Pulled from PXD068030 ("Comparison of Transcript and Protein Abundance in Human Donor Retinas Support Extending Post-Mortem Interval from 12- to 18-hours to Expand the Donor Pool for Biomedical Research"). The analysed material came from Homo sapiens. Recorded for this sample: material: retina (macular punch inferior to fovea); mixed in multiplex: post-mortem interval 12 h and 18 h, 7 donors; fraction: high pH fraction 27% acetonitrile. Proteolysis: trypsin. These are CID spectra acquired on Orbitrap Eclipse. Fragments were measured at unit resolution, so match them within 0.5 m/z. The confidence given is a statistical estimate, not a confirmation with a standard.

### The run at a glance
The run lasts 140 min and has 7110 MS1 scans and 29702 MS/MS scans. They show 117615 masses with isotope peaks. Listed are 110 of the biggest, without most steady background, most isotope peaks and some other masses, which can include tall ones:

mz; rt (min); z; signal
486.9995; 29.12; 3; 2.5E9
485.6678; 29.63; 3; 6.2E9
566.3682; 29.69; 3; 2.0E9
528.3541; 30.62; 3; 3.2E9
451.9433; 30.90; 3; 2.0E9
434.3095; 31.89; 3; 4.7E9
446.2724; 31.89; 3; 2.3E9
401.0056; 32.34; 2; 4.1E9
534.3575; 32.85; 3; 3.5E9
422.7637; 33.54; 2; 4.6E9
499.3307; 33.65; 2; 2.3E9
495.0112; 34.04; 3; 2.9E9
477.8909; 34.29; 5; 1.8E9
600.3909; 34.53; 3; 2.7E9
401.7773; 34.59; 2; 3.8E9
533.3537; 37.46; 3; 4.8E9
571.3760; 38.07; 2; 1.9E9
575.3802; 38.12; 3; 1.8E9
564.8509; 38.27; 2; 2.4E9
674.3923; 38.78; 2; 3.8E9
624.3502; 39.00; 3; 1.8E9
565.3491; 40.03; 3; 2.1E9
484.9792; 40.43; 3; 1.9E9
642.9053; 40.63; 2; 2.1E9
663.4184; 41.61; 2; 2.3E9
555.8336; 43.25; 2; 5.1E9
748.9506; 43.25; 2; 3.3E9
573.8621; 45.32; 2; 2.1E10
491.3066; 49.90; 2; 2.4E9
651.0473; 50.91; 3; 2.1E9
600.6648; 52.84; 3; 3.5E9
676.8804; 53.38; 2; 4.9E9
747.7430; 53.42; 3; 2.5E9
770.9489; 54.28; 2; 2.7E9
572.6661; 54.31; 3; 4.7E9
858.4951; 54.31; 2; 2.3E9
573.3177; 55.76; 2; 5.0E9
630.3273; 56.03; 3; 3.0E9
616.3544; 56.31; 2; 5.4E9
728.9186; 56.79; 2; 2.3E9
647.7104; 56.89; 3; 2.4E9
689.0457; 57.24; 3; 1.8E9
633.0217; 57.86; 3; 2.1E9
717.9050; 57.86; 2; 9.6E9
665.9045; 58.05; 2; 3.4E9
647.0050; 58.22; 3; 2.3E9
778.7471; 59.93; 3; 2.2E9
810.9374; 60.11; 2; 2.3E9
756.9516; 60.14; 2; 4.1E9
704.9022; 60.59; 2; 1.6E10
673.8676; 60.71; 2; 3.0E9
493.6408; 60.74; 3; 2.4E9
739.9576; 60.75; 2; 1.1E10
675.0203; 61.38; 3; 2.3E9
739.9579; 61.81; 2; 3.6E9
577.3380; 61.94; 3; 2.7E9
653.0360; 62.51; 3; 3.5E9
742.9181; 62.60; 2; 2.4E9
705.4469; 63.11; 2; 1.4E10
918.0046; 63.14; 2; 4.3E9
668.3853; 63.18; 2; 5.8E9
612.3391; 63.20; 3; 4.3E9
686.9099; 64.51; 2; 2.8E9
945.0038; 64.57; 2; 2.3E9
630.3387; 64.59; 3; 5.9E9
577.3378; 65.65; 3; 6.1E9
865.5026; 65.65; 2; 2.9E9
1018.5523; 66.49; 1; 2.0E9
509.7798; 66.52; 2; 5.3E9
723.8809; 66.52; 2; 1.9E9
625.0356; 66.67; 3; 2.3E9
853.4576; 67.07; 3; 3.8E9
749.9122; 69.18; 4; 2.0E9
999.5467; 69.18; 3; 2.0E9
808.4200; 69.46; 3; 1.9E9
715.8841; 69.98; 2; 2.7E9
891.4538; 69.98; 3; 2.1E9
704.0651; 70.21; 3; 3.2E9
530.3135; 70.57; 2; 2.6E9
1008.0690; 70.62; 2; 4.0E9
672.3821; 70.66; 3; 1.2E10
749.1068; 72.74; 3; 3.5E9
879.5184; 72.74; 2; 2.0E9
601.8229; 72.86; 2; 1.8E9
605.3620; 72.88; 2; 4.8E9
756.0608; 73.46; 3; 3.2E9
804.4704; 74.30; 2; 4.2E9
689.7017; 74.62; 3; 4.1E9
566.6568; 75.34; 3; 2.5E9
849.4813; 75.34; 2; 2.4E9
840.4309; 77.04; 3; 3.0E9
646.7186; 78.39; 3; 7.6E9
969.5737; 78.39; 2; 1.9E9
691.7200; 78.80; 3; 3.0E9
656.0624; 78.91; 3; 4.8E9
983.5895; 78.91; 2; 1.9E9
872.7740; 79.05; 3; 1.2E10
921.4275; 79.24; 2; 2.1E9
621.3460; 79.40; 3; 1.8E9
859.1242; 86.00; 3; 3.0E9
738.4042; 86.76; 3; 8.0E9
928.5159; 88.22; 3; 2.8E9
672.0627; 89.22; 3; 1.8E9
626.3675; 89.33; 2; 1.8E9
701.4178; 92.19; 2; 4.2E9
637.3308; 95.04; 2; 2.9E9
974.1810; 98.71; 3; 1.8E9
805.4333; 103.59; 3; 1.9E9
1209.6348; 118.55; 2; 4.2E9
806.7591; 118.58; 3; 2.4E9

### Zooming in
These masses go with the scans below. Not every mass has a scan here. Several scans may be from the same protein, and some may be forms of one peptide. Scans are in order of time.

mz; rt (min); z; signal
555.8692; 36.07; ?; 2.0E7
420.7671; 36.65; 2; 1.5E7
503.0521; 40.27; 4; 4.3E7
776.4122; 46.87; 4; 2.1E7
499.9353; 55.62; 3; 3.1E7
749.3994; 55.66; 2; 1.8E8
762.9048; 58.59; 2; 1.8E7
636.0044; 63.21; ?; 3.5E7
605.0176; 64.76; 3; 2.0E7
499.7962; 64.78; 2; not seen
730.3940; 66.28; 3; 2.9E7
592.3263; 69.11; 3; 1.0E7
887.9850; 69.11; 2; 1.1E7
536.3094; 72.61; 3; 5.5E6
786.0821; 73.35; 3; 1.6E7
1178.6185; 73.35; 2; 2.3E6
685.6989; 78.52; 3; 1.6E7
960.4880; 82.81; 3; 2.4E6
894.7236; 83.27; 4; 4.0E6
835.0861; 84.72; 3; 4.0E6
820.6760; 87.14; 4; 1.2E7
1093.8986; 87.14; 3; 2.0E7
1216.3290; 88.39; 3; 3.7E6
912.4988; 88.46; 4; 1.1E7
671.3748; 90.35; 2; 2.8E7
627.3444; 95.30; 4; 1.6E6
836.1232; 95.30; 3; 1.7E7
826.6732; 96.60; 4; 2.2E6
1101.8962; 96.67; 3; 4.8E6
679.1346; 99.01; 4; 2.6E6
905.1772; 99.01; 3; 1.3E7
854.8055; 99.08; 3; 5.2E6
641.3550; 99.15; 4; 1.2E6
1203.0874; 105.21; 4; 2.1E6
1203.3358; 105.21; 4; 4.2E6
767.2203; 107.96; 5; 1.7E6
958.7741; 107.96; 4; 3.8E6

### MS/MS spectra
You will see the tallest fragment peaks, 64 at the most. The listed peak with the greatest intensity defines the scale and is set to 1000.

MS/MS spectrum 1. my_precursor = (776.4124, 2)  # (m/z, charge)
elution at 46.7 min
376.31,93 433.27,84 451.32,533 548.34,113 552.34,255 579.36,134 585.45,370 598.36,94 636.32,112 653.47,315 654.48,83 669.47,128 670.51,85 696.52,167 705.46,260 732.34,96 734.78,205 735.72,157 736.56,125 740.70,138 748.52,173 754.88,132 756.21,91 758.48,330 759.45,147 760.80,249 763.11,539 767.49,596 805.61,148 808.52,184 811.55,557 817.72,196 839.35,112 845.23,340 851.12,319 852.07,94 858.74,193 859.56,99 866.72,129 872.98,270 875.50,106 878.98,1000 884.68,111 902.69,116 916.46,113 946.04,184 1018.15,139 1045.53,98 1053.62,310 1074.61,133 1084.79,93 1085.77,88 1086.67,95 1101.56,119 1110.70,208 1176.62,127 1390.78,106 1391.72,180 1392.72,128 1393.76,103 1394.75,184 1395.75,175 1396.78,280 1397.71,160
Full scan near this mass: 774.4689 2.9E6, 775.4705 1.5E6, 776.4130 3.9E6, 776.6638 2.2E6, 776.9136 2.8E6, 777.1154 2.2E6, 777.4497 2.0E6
Peptide: (+304.21)-AMESC(+57.02)AFK(+304.21) - strong
Source protein: Mitochondrial import inner membrane translocase subunit Tim22 (TIMM22, Q9Y584)
Ion assignments: y1 at 451.32, y2 at 598.36, y3 at 669.47, y5 at 916.46, y6 at 1045.53, y7 at 1176.62, b1 at 376.31, b3 at 636.32, b7 at 1101.56, y1-18 at 433.27, b4-18 at 705.46, precursor-18^2 at 767.49

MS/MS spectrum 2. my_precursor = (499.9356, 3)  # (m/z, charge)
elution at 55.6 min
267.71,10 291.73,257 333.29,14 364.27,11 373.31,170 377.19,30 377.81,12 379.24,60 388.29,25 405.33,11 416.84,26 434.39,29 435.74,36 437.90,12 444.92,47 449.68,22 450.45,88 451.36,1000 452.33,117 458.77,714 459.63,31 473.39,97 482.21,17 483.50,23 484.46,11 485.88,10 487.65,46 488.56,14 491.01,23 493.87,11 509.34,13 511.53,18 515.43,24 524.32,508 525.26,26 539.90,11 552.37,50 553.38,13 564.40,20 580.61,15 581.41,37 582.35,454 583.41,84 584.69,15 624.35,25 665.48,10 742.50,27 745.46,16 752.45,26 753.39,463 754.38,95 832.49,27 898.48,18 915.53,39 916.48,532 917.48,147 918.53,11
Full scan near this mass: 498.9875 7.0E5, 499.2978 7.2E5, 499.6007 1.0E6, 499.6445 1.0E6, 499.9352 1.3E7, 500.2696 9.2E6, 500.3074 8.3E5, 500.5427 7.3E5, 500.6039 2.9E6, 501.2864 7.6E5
Peptide: (+304.21)-GFDEYMK(+304.21) - strong
Source protein: Fatty acid-binding protein 5 (FABP5, Q01469)
Ion assignments: y1 at 451.36, y2 at 582.35, y2^2 at 291.73, y3^2 at 373.31, b3 at 624.35, b4 at 753.39, b4^2 at 377.19, b5 at 916.48, b5^2 at 458.77, b6^2 at 524.32, y1-17 at 434.39, b6-18^2 at 515.43, y1 iso1 at 452.33, y2 iso1 at 583.41, b4 iso1 at 754.38, b5 iso1 at 917.48

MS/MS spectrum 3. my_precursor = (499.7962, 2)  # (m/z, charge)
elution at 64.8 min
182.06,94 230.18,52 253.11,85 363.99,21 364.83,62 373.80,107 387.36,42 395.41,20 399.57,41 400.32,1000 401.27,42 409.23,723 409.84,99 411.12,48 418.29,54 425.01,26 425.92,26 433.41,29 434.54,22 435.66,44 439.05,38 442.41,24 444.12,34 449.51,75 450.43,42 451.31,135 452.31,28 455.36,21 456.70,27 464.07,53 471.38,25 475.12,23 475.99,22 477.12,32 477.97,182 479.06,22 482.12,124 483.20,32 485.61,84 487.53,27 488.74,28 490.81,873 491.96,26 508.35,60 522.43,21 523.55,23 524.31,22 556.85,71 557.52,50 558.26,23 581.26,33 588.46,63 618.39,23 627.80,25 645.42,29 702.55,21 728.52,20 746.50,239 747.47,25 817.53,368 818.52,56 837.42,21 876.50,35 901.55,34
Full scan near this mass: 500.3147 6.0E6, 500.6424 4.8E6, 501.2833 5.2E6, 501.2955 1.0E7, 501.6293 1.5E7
Peptide: (+304.21)-LGLGTAY - very strong
Source protein: Dolichol-phosphate mannosyltransferase subunit 1 (DPM1, O60762)
Ion assignments: y1 at 182.06, y2 at 253.11, y4 at 411.12, y6 at 581.26, b1 at 418.29, b3 at 588.46, b4 at 645.42, b5 at 746.50, b6 at 817.53, b5-18 at 728.52, precursor-18^2 at 490.81, b5 iso1 at 747.47, b6 iso1 at 818.52

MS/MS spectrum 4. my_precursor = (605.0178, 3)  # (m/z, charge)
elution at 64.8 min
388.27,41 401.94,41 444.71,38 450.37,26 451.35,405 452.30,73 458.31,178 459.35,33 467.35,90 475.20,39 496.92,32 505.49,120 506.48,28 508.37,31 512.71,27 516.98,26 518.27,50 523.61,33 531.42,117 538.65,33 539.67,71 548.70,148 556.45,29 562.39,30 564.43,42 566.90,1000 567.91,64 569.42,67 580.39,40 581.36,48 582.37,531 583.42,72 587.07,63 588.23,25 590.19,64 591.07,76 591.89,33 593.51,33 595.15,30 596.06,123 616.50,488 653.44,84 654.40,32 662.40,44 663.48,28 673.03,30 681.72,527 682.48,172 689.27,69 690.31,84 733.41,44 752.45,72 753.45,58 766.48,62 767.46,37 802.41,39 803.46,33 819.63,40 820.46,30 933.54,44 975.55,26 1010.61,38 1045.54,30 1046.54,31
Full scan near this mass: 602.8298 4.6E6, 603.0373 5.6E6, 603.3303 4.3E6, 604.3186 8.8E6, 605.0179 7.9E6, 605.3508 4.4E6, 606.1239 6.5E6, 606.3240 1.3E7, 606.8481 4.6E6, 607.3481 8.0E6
Peptide: (+304.21)-EEVASLQAVMK(+304.21) - very strong
Source protein: Rab GTPase-binding effector protein 1 (RABEP1, Q15276)
Ion assignments: y1 at 451.35, y2 at 582.37, y4 at 752.45, y10^2 at 690.31, b3 at 662.40, b4 at 733.41, b6 at 933.54, b6^2 at 467.35, b7^2 at 531.42, b8^2 at 566.90, b9^2 at 616.50, b6-18^2 at 458.31, b10^2 or y3 at 681.72, y1 iso1 at 452.30, y2 iso1 at 583.42

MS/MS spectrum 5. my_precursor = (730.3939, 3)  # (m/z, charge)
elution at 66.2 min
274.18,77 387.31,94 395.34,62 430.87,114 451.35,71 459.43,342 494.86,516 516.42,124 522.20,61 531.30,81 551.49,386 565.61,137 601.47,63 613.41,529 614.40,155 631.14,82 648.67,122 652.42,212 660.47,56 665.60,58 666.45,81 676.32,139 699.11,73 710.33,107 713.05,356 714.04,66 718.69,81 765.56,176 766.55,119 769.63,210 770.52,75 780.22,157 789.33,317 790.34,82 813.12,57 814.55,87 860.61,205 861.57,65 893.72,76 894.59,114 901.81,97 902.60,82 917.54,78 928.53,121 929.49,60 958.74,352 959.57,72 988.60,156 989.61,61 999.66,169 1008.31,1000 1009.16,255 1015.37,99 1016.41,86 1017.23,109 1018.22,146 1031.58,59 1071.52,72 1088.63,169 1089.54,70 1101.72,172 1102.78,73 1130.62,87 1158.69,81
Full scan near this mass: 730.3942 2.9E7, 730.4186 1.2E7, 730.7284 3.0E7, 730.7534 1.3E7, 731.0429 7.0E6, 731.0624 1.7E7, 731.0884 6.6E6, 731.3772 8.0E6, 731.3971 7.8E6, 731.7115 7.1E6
Peptide: (+304.21)-SAGGVLAGALC(+57.02)NSNPELVR - very strong
Source protein: Prolyl endopeptidase-like (PREPL, Q4J6C6)
Ion assignments: y2 at 274.18, y3 at 387.31, y4 at 516.42, y5 at 613.41, y7 at 814.55, y8 at 928.53, y9 at 1088.63, y10^2 at 601.47, y12^2 at 665.60, b5 at 676.32, b7 at 860.61, b8 at 917.54, b8^2 at 459.43, b9 at 988.60, b9^2 at 494.86, b10 at 1101.72, b10^2 at 551.49, b14^2 at 789.33, b17^2 at 958.74, b18^2 at 1008.31, y9-17 at 1071.52, y5 iso1 at 614.40, b7 iso1 at 861.57, y8 iso1 at 929.49, b9 iso1 at 989.61, y9 iso1 at 1089.54, b10 iso1 at 1102.78

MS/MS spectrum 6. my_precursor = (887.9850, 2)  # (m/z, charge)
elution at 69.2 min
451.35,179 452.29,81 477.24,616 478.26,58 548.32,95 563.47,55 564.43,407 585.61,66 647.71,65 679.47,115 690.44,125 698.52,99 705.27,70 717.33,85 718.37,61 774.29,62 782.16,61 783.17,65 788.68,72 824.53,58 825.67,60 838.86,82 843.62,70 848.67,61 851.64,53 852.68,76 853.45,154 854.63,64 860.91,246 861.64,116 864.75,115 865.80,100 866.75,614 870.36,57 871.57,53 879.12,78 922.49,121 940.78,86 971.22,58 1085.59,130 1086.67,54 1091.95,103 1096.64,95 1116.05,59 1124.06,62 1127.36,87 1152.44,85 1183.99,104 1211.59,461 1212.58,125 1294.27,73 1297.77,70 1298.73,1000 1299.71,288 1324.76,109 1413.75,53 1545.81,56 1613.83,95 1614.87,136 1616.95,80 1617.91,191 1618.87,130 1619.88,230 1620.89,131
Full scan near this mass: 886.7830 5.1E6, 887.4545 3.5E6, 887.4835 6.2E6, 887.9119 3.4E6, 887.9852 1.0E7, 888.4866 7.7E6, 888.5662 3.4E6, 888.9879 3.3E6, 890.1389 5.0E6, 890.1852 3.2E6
Peptide: (+304.21)-GN(+0.98)GGVYGWDLK(+304.21) - very strong
Source protein: Dolichol-phosphate mannosyltransferase subunit 1 (DPM1, O60762)
Ion assignments: y1 at 451.35, y2 at 564.43, y3 at 679.47, y5 at 922.49, y6 at 1085.59, y9 at 1298.73, y10 at 1413.75, b2 at 477.24, b5 at 690.44, b6 at 853.45, b8 at 1096.64, b9 at 1211.59, b10 at 1324.76, y10-18^2 at 698.52, a4 at 563.47, precursor-18^2 at 879.12, b2 iso1 at 478.26, b6 iso1 at 854.63, y6 iso1 at 1086.67, b9 iso1 at 1212.58, y9 iso1 at 1299.71

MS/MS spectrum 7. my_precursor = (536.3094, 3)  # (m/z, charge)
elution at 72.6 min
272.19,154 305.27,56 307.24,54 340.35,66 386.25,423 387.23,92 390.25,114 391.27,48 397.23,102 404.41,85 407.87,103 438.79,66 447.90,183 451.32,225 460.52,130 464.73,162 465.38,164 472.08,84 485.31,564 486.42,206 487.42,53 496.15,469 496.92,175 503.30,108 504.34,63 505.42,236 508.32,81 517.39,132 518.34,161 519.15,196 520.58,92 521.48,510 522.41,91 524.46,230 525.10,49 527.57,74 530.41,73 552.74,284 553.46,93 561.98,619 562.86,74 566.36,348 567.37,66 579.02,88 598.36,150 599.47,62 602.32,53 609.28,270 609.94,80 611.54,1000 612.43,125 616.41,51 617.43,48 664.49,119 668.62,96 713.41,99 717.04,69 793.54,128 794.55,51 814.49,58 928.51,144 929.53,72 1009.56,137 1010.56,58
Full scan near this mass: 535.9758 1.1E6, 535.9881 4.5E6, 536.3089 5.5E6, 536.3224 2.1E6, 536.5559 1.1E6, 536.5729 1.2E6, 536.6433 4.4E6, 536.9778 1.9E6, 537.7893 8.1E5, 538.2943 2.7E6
Peptide: (+304.21)-VLFETDLVNPR - very strong
Source protein: Nidogen-1 (NID1, P14543)
Ion assignments: y2 at 272.19, y3 at 386.25, y4 at 485.31, y5 at 598.36, y6 at 713.41, y7 at 814.49, y7^2 at 407.87, b1 at 404.41, b2 at 517.39, b3 at 664.49, b4 at 793.54, b5^2 at 447.90, b6 at 1009.56, b6^2 at 505.42, b7^2 at 561.98, b8^2 at 611.54, b9^2 at 668.62, b10^2 at 717.04, b5-18^2 at 438.79, b6-18^2 at 496.15, precursor-18^3 at 530.41, y3 iso1 at 387.23, y4 iso1 at 486.42, y5 iso1 at 599.47, b4 iso1 at 794.55, b6 iso1 at 1010.56

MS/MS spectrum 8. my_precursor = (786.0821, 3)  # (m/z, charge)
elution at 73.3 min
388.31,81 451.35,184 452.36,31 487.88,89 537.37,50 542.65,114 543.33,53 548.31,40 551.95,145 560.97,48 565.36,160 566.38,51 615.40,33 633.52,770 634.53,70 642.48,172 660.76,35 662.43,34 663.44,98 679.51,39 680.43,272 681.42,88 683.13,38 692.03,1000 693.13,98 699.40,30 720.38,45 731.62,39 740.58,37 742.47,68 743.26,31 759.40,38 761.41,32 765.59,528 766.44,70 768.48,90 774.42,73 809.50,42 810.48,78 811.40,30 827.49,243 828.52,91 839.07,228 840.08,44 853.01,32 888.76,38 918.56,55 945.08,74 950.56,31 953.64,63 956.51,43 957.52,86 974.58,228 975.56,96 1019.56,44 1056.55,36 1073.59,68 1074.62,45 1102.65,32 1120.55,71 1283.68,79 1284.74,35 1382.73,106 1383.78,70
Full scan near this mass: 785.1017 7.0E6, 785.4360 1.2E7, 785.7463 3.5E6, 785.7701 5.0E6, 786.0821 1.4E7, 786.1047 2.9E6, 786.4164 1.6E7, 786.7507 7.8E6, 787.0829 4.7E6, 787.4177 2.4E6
Peptide: (+304.21)-IQDEQTTYVFFDNK(+304.21) - very strong
Source protein: Junctional adhesion molecule C (JAM3, Q9BX67)
Ion assignments: y1 at 451.35, y2 at 565.36, y3 at 680.43, y4 at 827.49, y5 at 974.58, y5^2 at 487.88, y6 at 1073.59, y6^2 at 537.37, b5 at 918.56, b6 at 1019.56, b7 at 1120.55, b7^2 at 560.97, b8 at 1283.68, b8^2 at 642.48, b9 at 1382.73, b9^2 at 692.03, b10^2 at 765.59, b11^2 at 839.07, b13^2 at 953.64, y3-18 at 662.43, y3-17 at 663.44, y4-18 at 809.50, y4-17 at 810.48, y5-18 at 956.51, y5-17 at 957.52, y6-17 at 1056.55, b7-18 at 1102.65, b7-18^2 at 551.95, b8-18^2 or a3 at 633.52, y1 iso1 at 452.36, y2 iso1 at 566.38, y3 iso1 at 681.42, y4-17 iso1 at 811.40, y4 iso1 at 828.52, y5 iso1 at 975.56, y6 iso1 at 1074.62, b8 iso1 at 1284.74, b9 iso1 at 1383.78

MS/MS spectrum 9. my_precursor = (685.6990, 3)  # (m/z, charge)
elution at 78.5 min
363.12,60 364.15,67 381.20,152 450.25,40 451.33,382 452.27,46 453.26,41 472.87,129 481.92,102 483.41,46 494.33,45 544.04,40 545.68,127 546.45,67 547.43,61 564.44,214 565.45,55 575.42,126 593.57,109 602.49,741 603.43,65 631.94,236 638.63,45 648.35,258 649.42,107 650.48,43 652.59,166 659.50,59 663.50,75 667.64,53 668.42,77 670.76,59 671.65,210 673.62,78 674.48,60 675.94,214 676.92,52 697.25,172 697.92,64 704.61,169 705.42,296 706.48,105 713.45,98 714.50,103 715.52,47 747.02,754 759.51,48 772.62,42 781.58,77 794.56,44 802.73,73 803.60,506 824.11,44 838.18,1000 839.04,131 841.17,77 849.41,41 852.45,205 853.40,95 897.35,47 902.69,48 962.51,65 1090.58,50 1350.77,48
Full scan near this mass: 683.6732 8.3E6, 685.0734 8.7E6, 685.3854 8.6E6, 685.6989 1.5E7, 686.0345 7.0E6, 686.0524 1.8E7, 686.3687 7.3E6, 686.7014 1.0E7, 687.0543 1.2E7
Peptide: (+304.21)-LDDNSIQLFGPGIQPH - strong
Source protein: Afadin (AFDN, P55196)
Ion assignments: y3 at 381.20, y4 at 494.33, y7 at 705.42, y8 at 852.45, y9^2 at 483.41, b5 at 849.41, b6 at 962.51, b6^2 at 481.92, b7 at 1090.58, b8^2 at 602.49, b9 at 1350.77, b9^2 at 675.94, b12^2 at 781.58, b13^2 at 838.18, y3-17 at 364.15, b8-18^2 at 593.57, y6 or b3 at 648.35, y13^2 or b10^2 at 704.61, y7 iso1 at 706.48, y8 iso1 at 853.40

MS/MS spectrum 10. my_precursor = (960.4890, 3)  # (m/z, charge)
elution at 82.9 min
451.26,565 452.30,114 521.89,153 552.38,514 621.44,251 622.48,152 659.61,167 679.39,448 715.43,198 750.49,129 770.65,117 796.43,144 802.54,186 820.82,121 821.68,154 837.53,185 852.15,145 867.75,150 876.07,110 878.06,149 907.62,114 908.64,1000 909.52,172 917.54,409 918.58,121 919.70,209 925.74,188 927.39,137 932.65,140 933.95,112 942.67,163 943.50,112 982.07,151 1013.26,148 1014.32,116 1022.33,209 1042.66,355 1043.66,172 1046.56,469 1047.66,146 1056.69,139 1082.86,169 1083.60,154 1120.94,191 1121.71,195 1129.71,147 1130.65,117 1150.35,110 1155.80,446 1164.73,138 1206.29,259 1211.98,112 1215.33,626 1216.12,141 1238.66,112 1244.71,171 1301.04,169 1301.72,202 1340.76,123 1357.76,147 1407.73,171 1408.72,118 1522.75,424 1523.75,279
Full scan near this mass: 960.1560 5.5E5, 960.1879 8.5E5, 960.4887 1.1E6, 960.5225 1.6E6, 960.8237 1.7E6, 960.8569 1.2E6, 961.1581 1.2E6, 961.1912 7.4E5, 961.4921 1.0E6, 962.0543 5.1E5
Peptide: (+304.21)-IQSYFVSDYDPTIEDSYTK(+304.21) - very strong
Source protein: Ras-related protein R-Ras (RRAS, P10301)
Ion assignments: y1 at 451.26, y2 at 552.38, y3 at 715.43, y4 at 802.54, y5 at 917.54, y6 at 1046.56, y9 at 1357.76, y9^2 at 679.39, y12^2 at 876.07, y13^2 at 919.70, b4 at 796.43, b7 at 1129.71, b8 at 1244.71, b9 at 1407.73, b10 at 1522.75, b14^2 at 982.07, b17^2 at 1164.73, b18^2 at 1215.33, y9-17 at 1340.76, b12-18^2 at 852.15, b13-18^2 at 908.64, b17-18^2 at 1155.80, b18-18^2 at 1206.29, b6 or y15^2 at 1042.66, y1 iso1 at 452.30, y5 iso1 at 918.58, y6 iso1 at 1047.66, b7 iso1 at 1130.65, b9 iso1 at 1408.72, b10 iso1 at 1523.75

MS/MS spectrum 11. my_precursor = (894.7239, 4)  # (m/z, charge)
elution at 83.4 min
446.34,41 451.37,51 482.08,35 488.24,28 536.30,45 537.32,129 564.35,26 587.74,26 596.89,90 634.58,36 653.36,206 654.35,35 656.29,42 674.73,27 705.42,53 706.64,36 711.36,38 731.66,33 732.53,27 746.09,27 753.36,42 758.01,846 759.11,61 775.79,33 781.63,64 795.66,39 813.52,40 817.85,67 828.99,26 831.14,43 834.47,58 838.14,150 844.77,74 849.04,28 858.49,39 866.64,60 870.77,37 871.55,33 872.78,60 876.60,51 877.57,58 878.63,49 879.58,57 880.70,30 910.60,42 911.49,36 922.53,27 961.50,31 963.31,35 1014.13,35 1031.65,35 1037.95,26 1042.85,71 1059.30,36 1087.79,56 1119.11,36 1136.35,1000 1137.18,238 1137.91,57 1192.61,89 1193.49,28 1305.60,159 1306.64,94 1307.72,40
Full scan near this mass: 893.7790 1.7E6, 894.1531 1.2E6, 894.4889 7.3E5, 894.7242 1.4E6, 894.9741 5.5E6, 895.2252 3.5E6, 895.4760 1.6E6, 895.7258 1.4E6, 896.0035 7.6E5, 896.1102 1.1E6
Peptide: (+304.21)-TMPAEGADDIPGPVTWEPRPENSIFLK(+304.21) - very strong
Source protein: Insulin-like growth factor 1 receptor (IGF1R, P08069)
Ion assignments: y1 at 451.37, y2 at 564.35, y15^2 at 1059.30, y16^2 at 1087.79, y17^2 at 1136.35, y17^3 at 758.01, b2 at 537.32, b4 at 705.42, b5 at 834.47, b9 at 1192.61, b9^2 at 596.89, b10 at 1305.60, b10^2 at 653.36, b9 iso1 at 1193.49, b10 iso1 at 1306.64

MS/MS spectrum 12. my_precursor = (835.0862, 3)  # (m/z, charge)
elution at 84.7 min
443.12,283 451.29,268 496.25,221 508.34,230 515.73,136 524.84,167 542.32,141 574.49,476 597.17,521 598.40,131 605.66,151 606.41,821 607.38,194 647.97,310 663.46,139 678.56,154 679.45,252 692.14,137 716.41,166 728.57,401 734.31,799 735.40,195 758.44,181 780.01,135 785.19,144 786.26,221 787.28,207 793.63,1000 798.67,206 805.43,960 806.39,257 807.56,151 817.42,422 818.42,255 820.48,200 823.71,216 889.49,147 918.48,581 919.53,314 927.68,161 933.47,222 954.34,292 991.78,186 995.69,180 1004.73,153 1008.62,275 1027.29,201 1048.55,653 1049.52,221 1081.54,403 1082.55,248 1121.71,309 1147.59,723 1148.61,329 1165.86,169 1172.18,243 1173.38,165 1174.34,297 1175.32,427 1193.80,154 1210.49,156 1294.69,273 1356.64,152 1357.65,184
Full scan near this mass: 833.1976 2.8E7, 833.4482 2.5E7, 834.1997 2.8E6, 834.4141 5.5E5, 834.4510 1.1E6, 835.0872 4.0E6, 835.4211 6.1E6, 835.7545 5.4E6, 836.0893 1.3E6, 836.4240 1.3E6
Peptide: (+304.21)-SLTPDDDVFQYLAHTYASR - very strong
Source protein: Carboxypeptidase M (CPM, P14384)
Ion assignments: y4 at 496.25, y5 at 597.17, y6 at 734.31, y7 at 805.43, y8 at 918.48, y9 at 1081.54, y10^2 at 605.66, y11 at 1356.64, y12^2 at 728.57, b3 at 606.41, b6 at 933.47, b7 at 1048.55, b8 at 1147.59, b8^2 at 574.49, b9 at 1294.69, b9^2 at 647.97, b11^2 at 793.63, b15^2 at 1004.73, b17^2 at 1121.71, b15-18^2 at 995.69, b3 iso1 at 607.38, y6 iso1 at 735.40, y7 iso1 at 806.39, y8 iso1 at 919.53, b7 iso1 at 1049.52, y9 iso1 at 1082.55, b8 iso1 at 1148.61

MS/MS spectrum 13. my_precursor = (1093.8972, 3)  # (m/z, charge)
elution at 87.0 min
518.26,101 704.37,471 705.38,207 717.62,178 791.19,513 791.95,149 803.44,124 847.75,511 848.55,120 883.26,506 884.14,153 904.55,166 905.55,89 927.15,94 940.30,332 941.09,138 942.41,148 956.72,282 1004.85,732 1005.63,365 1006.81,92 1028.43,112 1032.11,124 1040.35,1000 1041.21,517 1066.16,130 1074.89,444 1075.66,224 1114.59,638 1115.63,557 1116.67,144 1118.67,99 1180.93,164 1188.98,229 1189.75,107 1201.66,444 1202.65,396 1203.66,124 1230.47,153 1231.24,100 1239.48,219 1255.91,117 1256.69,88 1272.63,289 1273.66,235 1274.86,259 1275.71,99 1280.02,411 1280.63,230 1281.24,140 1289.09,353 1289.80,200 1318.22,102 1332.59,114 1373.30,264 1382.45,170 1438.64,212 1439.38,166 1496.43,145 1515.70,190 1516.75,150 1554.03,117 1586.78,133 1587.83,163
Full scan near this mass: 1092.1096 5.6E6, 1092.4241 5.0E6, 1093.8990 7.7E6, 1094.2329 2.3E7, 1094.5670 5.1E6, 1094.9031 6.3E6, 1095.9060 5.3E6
Peptide: (+304.21)-LHLQSTDYGNFLANEASPLTVSVIDDR - very strong
Source protein: V-type proton ATPase subunit d 1 (ATP6V0D1, P61421)
Ion assignments: y4 at 518.26, y6 at 704.37, y7 at 803.44, y8 at 904.55, y10 at 1114.59, y11 at 1201.66, y12 at 1272.63, y14 at 1515.70, y15 at 1586.78, b10^2 at 717.62, b11^2 at 791.19, b12^2 at 847.75, b13^2 at 883.26, b14^2 at 940.30, b15^2 at 1004.85, b16^2 at 1040.35, b21^2 at 1289.09, y6 iso1 at 705.38, y8 iso1 at 905.55, y10 iso1 at 1115.63, y11 iso1 at 1202.65, y12 iso1 at 1273.66, y14 iso1 at 1516.75, y15 iso1 at 1587.83

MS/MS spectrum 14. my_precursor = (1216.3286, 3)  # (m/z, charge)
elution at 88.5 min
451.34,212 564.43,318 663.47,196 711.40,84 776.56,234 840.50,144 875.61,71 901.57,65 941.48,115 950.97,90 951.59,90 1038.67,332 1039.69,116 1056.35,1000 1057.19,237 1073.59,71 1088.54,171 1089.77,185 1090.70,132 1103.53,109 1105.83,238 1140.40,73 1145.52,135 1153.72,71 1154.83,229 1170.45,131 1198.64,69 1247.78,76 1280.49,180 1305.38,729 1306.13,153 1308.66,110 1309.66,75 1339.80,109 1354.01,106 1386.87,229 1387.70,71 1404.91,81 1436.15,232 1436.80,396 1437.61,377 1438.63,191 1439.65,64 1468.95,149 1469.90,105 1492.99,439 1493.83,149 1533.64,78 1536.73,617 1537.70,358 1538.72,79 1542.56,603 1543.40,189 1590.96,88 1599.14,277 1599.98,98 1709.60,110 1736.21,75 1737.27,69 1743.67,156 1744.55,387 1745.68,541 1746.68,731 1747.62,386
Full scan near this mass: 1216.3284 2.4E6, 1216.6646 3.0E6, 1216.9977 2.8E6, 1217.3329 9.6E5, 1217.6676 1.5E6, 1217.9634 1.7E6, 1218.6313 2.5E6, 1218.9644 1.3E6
Peptide: (+304.21)-YNEETFGYEVPIK(+304.21)EEGDYVLVLK(+304.21) - very strong
Source protein: Malectin (MLEC, Q14165)
Ion assignments: y1 at 451.34, y2 at 564.43, y3 at 663.47, y4 at 776.56, y5 at 875.61, y6 at 1038.67, y7 at 1153.72, y9 at 1339.80, y11^2 at 950.97, y13^2 at 1056.35, y14^2 at 1105.83, y15^2 at 1170.45, y17^2 at 1280.49, y18^2 at 1354.01, b3 at 711.40, b4 at 840.50, b5 at 941.48, b6 at 1088.54, b7 at 1145.52, b8 at 1308.66, b10 at 1536.73, b14^2 at 1154.83, b16^2 at 1247.78, b17^2 at 1305.38, b18^2 at 1386.87, b19^2 at 1436.15, b20^2 at 1492.99, b21^2 at 1542.56, b22^2 at 1599.14, y20^2 or y10 at 1468.95, y6 iso1 at 1039.69, b8 iso1 at 1309.66, b10 iso1 at 1537.70

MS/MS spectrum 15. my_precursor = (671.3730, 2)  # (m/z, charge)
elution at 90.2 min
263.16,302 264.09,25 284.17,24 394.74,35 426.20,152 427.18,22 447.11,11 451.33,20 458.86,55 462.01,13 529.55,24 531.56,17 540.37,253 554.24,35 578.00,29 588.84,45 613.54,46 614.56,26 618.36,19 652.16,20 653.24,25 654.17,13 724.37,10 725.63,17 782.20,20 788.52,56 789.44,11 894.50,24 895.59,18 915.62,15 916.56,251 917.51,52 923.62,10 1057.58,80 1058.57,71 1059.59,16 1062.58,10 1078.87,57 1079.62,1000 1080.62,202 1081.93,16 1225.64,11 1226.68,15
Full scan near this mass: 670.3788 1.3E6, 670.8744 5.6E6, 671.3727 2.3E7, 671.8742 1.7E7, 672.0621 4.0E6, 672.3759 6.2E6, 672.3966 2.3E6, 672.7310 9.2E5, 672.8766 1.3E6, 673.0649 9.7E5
Peptide: (+304.21)-ALEGLQYPF - very strong
Source protein: Nidogen-1 (NID1, P14543)
Ion assignments: y2 at 263.16, y3 at 426.20, y4 at 554.24, b3 at 618.36, b5 at 788.52, b6 at 916.56, b7 at 1079.62, y3 iso1 at 427.18, b5 iso1 at 789.44, b6 iso1 at 917.51, b7 iso1 at 1080.62

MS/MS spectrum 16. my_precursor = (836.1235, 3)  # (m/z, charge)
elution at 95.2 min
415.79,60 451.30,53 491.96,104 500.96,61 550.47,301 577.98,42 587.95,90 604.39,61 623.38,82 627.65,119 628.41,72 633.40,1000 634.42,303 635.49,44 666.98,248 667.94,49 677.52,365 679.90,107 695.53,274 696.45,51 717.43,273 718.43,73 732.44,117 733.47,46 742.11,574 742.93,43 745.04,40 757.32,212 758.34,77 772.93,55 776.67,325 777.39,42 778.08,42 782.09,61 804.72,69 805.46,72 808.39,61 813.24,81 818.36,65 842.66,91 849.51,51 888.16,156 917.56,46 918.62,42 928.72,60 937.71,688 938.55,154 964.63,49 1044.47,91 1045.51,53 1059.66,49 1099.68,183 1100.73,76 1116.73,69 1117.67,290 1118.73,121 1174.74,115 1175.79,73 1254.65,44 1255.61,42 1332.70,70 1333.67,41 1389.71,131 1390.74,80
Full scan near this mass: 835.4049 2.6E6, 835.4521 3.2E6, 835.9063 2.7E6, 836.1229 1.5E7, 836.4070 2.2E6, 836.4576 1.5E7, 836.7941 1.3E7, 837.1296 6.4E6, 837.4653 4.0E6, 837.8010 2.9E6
Peptide: (+304.21)-AEVLISTVGPEDC(+57.02)VVPFLTR - strong
Source protein: Methionine--tRNA ligase, cytoplasmic (MARS1, P56192)
Ion assignments: y5 at 633.40, y6 at 732.44, y11 at 1332.70, y11^2 at 666.98, y12 at 1389.71, y12^2 at 695.53, y13^2 at 745.04, b3 at 604.39, b4 at 717.43, b6 at 917.56, b8 at 1117.67, b9 at 1174.74, b9^2 at 587.95, b14^2 at 888.16, b15^2 at 937.71, b17^2 at 1059.66, b8-18 at 1099.68, b10-18^2 at 627.65, y5 iso1 at 634.42, b4 iso1 at 718.43, y6 iso1 at 733.47, b8-18 iso1 at 1100.73, b8 iso1 at 1118.73, b9 iso1 at 1175.79, y11 iso1 at 1333.67, y12 iso1 at 1390.74

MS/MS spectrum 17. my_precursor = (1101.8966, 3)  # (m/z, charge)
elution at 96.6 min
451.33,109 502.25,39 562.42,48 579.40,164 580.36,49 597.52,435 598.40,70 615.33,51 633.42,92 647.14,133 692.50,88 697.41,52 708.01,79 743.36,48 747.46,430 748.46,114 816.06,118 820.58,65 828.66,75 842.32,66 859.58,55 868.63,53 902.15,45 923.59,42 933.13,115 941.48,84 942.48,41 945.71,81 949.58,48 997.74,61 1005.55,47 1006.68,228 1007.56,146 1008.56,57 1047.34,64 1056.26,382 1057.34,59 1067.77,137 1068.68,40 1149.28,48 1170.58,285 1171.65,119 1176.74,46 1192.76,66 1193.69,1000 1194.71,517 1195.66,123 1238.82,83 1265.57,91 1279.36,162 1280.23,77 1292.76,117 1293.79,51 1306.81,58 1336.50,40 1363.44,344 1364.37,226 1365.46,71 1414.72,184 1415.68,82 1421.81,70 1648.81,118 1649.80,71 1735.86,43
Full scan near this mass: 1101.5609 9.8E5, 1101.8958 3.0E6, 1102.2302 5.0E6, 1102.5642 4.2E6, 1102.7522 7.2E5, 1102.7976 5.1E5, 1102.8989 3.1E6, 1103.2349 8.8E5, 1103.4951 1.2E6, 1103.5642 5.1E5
Peptide: (+304.21)-NTLNPYYN(+0.98)ESFSFEVPFEQIQK(+304.21) - strong
Source protein: Synaptotagmin-1 (SYT1, P21579)
Ion assignments: y1 at 451.33, y2 at 579.40, y3 at 692.50, y4 at 820.58, y5 at 949.58, y7 at 1193.69, y7^2 at 597.52, y8 at 1292.76, y8^2 at 647.14, y9 at 1421.81, y11^2 at 828.66, y12^2 at 902.15, y13^2 at 945.71, y15^2 at 1067.77, y16^2 at 1149.28, y18^2 at 1279.36, b3 at 633.42, b4 at 747.46, b7 at 1170.58, b9 at 1414.72, b11 at 1648.81, b12 at 1735.86, b12^2 at 868.63, b14^2 at 1006.68, b15^2 at 1056.26, b19^2 at 1306.81, b20^2 at 1363.44, y2-17 at 562.42, y7-17 at 1176.74, b2-18 at 502.25, b3-18 at 615.33, b11-18^2 at 816.06, b12-18^2 at 859.58, b13-18^2 at 933.13, y2 iso1 at 580.36, b4 iso1 at 748.46, b7 iso1 at 1171.65, y7 iso1 at 1194.71, y8 iso1 at 1293.79, b9 iso1 at 1415.68, b11 iso1 at 1649.80

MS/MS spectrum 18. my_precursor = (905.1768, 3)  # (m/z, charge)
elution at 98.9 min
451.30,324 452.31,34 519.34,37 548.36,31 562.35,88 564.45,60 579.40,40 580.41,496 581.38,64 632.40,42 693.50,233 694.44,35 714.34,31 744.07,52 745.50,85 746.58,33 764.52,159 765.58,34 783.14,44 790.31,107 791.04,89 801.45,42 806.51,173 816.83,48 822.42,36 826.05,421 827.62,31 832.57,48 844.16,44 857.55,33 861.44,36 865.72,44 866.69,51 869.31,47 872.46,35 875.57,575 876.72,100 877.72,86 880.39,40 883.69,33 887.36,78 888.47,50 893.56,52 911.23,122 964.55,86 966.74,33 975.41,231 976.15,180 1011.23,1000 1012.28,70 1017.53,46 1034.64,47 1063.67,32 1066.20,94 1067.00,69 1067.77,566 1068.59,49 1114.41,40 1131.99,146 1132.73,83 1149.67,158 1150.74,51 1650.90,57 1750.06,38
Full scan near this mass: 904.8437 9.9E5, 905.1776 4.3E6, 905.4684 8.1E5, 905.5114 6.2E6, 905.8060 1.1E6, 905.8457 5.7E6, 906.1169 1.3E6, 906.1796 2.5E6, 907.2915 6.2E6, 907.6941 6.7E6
Peptide: (+304.21)-TILLSTTDPADFAVAEALEK(+304.21) - very strong
Source protein: Afadin (AFDN, P55196)
Ion assignments: y1 at 451.30, y2 at 580.41, y3 at 693.50, y4 at 764.52, y5 at 893.56, y6 at 964.55, y7 at 1063.67, y12^2 at 783.14, b2 at 519.34, b3 at 632.40, b4 at 745.50, b5 at 832.57, b7 at 1034.64, b8 at 1149.67, b12^2 at 790.31, b13 at 1650.90, b13^2 at 826.05, b14 at 1750.06, b14^2 at 875.57, b15^2 at 911.23, b16^2 at 975.41, b17^2 at 1011.23, b18^2 at 1067.77, b19^2 at 1131.99, y2-18 at 562.35, y1 iso1 at 452.31, y2 iso1 at 581.38, y3 iso1 at 694.44, b4 iso1 at 746.58, y4 iso1 at 765.58, b8 iso1 at 1150.74

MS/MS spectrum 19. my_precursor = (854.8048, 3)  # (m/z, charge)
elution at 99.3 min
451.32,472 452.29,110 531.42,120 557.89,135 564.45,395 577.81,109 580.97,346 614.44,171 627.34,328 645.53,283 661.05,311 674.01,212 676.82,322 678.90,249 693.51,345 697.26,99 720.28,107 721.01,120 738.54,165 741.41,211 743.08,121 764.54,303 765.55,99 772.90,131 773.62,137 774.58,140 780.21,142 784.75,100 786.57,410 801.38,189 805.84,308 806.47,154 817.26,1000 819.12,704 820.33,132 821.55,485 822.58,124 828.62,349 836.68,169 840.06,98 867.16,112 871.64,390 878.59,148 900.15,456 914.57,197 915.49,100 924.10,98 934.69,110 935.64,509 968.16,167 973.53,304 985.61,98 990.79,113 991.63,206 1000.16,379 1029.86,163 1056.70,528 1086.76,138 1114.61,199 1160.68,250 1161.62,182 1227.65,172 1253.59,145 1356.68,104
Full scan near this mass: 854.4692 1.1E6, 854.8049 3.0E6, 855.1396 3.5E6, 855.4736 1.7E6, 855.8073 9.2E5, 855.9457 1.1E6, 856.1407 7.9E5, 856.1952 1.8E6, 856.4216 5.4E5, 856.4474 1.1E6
Peptide: (+304.21)-YM(+15.99)SVIAELEQSGLGAELK(+304.21) - very strong
Source protein: ATP synthase mitochondrial F1 complex assembly factor 1 (ATPAF1, Q5TC12)
Ion assignments: y1 at 451.32, y2 at 564.45, y3 at 693.51, y4 at 764.54, y5 at 821.55, y6 at 934.69, y7 at 991.63, b4 at 801.38, b5 at 914.57, b6 at 985.61, b7 at 1114.61, b8 at 1227.65, b9 at 1356.68, b9^2 at 678.90, b10^2 at 743.08, b11^2 at 786.57, b13^2 at 871.64, b14^2 at 900.15, b15^2 at 935.64, b16^2 at 1000.16, b17^2 at 1056.70, y1 iso1 at 452.29, y4 iso1 at 765.55, y5 iso1 at 822.58, b5 iso1 at 915.49

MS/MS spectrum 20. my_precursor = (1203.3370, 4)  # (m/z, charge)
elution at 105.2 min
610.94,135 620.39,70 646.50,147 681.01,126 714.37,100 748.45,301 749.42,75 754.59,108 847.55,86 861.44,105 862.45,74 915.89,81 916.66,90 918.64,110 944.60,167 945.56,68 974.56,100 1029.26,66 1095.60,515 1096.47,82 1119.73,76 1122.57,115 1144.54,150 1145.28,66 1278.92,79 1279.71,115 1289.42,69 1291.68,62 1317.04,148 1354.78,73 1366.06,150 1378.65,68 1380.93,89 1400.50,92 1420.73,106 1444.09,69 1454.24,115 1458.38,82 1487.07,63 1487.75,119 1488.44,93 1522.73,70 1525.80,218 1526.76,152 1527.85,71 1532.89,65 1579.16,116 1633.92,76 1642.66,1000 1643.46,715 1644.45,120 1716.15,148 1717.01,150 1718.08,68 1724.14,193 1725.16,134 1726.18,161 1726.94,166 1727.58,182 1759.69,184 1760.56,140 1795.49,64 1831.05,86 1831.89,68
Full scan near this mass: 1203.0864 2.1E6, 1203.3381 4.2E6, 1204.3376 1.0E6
Peptide: (+304.21)-LSDQPVM(+15.99)EASFPNVSSFEWVK(+304.21)DEEDEDVLFYTFQR as its M+2 isotope - moderate; (+304.21)-LSDQPVM(+15.99)EASFPN(+0.98)VSSFEWVK(+304.21)DEEDEDVLFYTFQR as its M+1 isotope - very weak
Either deamidation, or the instrument picked a heavier isotope.
Source protein: Prolyl endopeptidase-like (PREPL, Q4J6C6)
Ion assignments (first sequence): y5 at 714.37, y6 at 861.44, y7 at 974.56, y15^2 at 1119.73, y19^2 at 1400.50, y20^2 at 1444.09, y21^2 at 1487.07, y24^2 at 1642.66, y24^3 at 1095.60, y25^2 at 1716.15, y25^3 at 1144.54, y26^2 at 1759.69, b3 at 620.39, b4 at 748.45, b6 at 944.60, b9 at 1291.68, b9^2 at 646.50, b10 at 1378.65, b11 at 1525.80, b14^2 at 918.64, a6 at 916.66, b4 iso1 at 749.42, y6 iso1 at 862.45, b6 iso1 at 945.56, b11 iso1 at 1526.76

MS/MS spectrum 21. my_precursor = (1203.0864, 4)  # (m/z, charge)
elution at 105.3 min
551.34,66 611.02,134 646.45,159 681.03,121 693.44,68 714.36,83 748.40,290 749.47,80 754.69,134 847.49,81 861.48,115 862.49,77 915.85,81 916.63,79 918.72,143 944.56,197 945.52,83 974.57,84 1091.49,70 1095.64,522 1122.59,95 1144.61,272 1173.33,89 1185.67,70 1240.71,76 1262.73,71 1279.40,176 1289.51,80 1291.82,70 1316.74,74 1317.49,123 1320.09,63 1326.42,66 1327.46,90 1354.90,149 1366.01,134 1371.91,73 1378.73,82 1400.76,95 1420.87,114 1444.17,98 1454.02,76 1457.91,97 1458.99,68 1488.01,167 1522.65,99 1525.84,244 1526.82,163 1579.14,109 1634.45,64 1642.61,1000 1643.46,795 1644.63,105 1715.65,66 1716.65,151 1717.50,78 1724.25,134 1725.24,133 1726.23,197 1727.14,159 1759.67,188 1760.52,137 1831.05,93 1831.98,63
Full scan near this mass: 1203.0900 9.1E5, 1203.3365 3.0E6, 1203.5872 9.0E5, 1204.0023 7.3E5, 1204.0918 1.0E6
Peptide: (+304.21)-LSDQPVM(+15.99)EASFPNVSSFEWVK(+304.21)DEEDEDVLFYTFQR as its M+1 isotope - moderate
Source protein: Prolyl endopeptidase-like (PREPL, Q4J6C6), if the peptide is right
Ion assignments: y4 at 551.34, y5 at 714.36, y6 at 861.48, y7 at 974.57, y10 at 1317.49, y20^2 at 1444.17, y24^2 at 1642.61, y24^3 at 1095.64, y25^2 at 1715.65, y25^3 at 1144.61, y26^2 at 1759.67, y26^3 at 1173.33, b4 at 748.40, b6 at 944.56, b7 at 1091.49, b8^2 at 611.02, b9 at 1291.82, b9^2 at 646.45, b10 at 1378.73, b11 at 1525.84, b4 iso1 at 749.47, y6 iso1 at 862.49, b6 iso1 at 945.52, b11 iso1 at 1526.82

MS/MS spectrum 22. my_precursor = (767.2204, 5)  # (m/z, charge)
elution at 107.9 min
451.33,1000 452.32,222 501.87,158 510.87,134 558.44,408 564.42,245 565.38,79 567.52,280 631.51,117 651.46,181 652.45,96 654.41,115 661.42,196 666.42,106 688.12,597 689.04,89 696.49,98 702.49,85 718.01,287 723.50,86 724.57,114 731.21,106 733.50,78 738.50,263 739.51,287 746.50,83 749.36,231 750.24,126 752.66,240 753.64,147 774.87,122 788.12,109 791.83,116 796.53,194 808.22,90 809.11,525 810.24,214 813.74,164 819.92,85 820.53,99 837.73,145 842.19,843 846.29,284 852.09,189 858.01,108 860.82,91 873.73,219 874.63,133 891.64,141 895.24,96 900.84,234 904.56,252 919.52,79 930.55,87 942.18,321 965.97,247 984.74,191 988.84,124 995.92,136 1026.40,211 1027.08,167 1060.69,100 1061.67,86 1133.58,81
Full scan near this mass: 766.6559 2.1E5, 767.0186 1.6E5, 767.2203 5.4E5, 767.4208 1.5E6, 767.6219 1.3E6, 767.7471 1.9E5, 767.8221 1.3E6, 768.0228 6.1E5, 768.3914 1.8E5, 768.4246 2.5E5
Peptide: (+304.21)-ENLEETLQLEIENC(+57.02)K(+304.21)EEIASISSLK(+304.21) - strong
Source protein: Rab GTPase-binding effector protein 1 (RABEP1, Q15276)
Ion assignments: y1 at 451.33, y2 at 564.42, y3 at 651.46, y4 at 738.50, b3 at 661.42, b5 at 919.52, b7 at 1133.58, b9^2 at 688.12, b11^2 at 809.11, b12^2 at 873.73, b13^2 at 930.55, y14-18^3 at 733.50, y1 iso1 at 452.32, y2 iso1 at 565.38, y3 iso1 at 652.45

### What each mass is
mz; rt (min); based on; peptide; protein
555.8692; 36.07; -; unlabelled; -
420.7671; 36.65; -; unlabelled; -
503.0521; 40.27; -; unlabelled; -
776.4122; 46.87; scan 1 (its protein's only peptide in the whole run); (+304.21)-AMESC(+57.02)AFK(+304.21); TIMM22 (rests on one peptide)
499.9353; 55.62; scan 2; (+304.21)-GFDEYMK(+304.21); FABP5
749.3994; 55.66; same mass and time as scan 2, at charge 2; (+304.21)-GFDEYMK(+304.21); FABP5
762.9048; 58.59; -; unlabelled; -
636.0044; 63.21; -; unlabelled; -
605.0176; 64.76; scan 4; (+304.21)-EEVASLQAVMK(+304.21); RABEP1
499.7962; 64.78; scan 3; (+304.21)-LGLGTAY; DPM1
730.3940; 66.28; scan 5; (+304.21)-SAGGVLAGALC(+57.02)NSNPELVR; PREPL
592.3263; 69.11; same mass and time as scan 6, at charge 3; (+304.21)-GN(+0.98)GGVYGWDLK(+304.21); DPM1
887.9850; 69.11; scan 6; (+304.21)-GN(+0.98)GGVYGWDLK(+304.21); DPM1
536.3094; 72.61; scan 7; (+304.21)-VLFETDLVNPR; NID1
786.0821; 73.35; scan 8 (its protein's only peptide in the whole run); (+304.21)-IQDEQTTYVFFDNK(+304.21); JAM3 (rests on one peptide)
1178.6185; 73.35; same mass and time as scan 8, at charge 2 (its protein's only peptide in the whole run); (+304.21)-IQDEQTTYVFFDNK(+304.21); JAM3 (rests on one peptide)
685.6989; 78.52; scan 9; (+304.21)-LDDNSIQLFGPGIQPH; AFDN
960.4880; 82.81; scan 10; (+304.21)-IQSYFVSDYDPTIEDSYTK(+304.21); RRAS
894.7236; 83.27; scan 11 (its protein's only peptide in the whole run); (+304.21)-TMPAEGADDIPGPVTWEPRPENSIFLK(+304.21); IGF1R (rests on one peptide)
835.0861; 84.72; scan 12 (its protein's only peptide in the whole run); (+304.21)-SLTPDDDVFQYLAHTYASR; CPM (rests on one peptide)
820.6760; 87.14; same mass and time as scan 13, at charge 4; (+304.21)-LHLQSTDYGNFLANEASPLTVSVIDDR; ATP6V0D1
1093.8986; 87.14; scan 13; (+304.21)-LHLQSTDYGNFLANEASPLTVSVIDDR; ATP6V0D1
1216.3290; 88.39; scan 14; (+304.21)-YNEETFGYEVPIK(+304.21)EEGDYVLVLK(+304.21); MLEC
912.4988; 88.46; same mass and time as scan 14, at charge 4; (+304.21)-YNEETFGYEVPIK(+304.21)EEGDYVLVLK(+304.21); MLEC
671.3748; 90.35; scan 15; (+304.21)-ALEGLQYPF; NID1
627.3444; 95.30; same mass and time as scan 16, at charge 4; (+304.21)-AEVLISTVGPEDC(+57.02)VVPFLTR; MARS1
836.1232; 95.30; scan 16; (+304.21)-AEVLISTVGPEDC(+57.02)VVPFLTR; MARS1
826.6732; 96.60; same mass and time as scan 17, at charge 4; (+304.21)-NTLNPYYN(+0.98)ESFSFEVPFEQIQK(+304.21); SYT1
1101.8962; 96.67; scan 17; (+304.21)-NTLNPYYN(+0.98)ESFSFEVPFEQIQK(+304.21); SYT1
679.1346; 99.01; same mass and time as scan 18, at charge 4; (+304.21)-TILLSTTDPADFAVAEALEK(+304.21); AFDN
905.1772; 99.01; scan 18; (+304.21)-TILLSTTDPADFAVAEALEK(+304.21); AFDN
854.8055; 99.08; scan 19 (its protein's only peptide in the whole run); (+304.21)-YM(+15.99)SVIAELEQSGLGAELK(+304.21); ATPAF1 (rests on one peptide)
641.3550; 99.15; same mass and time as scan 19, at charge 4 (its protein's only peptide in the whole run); (+304.21)-YM(+15.99)SVIAELEQSGLGAELK(+304.21); ATPAF1 (rests on one peptide)
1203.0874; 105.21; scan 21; (+304.21)-LSDQPVM(+15.99)EASFPNVSSFEWVK(+304.21)DEEDEDVLFYTFQR as its M+1 isotope (uncertain); PREPL, if the peptide is right
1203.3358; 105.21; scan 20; (+304.21)-LSDQPVM(+15.99)EASFPNVSSFEWVK(+304.21)DEEDEDVLFYTFQR as its M+2 isotope (uncertain); PREPL
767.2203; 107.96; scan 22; (+304.21)-ENLEETLQLEIENC(+57.02)K(+304.21)EEIASISSLK(+304.21); RABEP1
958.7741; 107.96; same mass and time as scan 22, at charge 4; (+304.21)-ENLEETLQLEIENC(+57.02)K(+304.21)EEIASISSLK(+304.21); RABEP1

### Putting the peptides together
- Scans 3 and 6: 2 peptides of Dolichol-phosphate mannosyltransferase subunit 1 (DPM1, O60762). These scans cover residues 96-102 and 150-160 of its 260 residues.
- Scans 4 and 22: 2 peptides of Rab GTPase-binding effector protein 1 (RABEP1, Q15276). These scans cover residues 112-122 and 721-745 of its 862 residues.
- Scans 5 and 20: 2 peptides of Prolyl endopeptidase-like (PREPL, Q4J6C6). These scans cover residues 189-223 and 559-577 of its 727 residues. Scan 21 may belong here too.
- Scans 7 and 15: 2 peptides of Nidogen-1 (NID1, P14543). These scans cover residues 1057-1067 and 1146-1154 of its 1247 residues.
- Scans 9 and 18: 2 peptides of Afadin (AFDN, P55196). These scans cover residues 265-284 and 433-448 of its 1824 residues.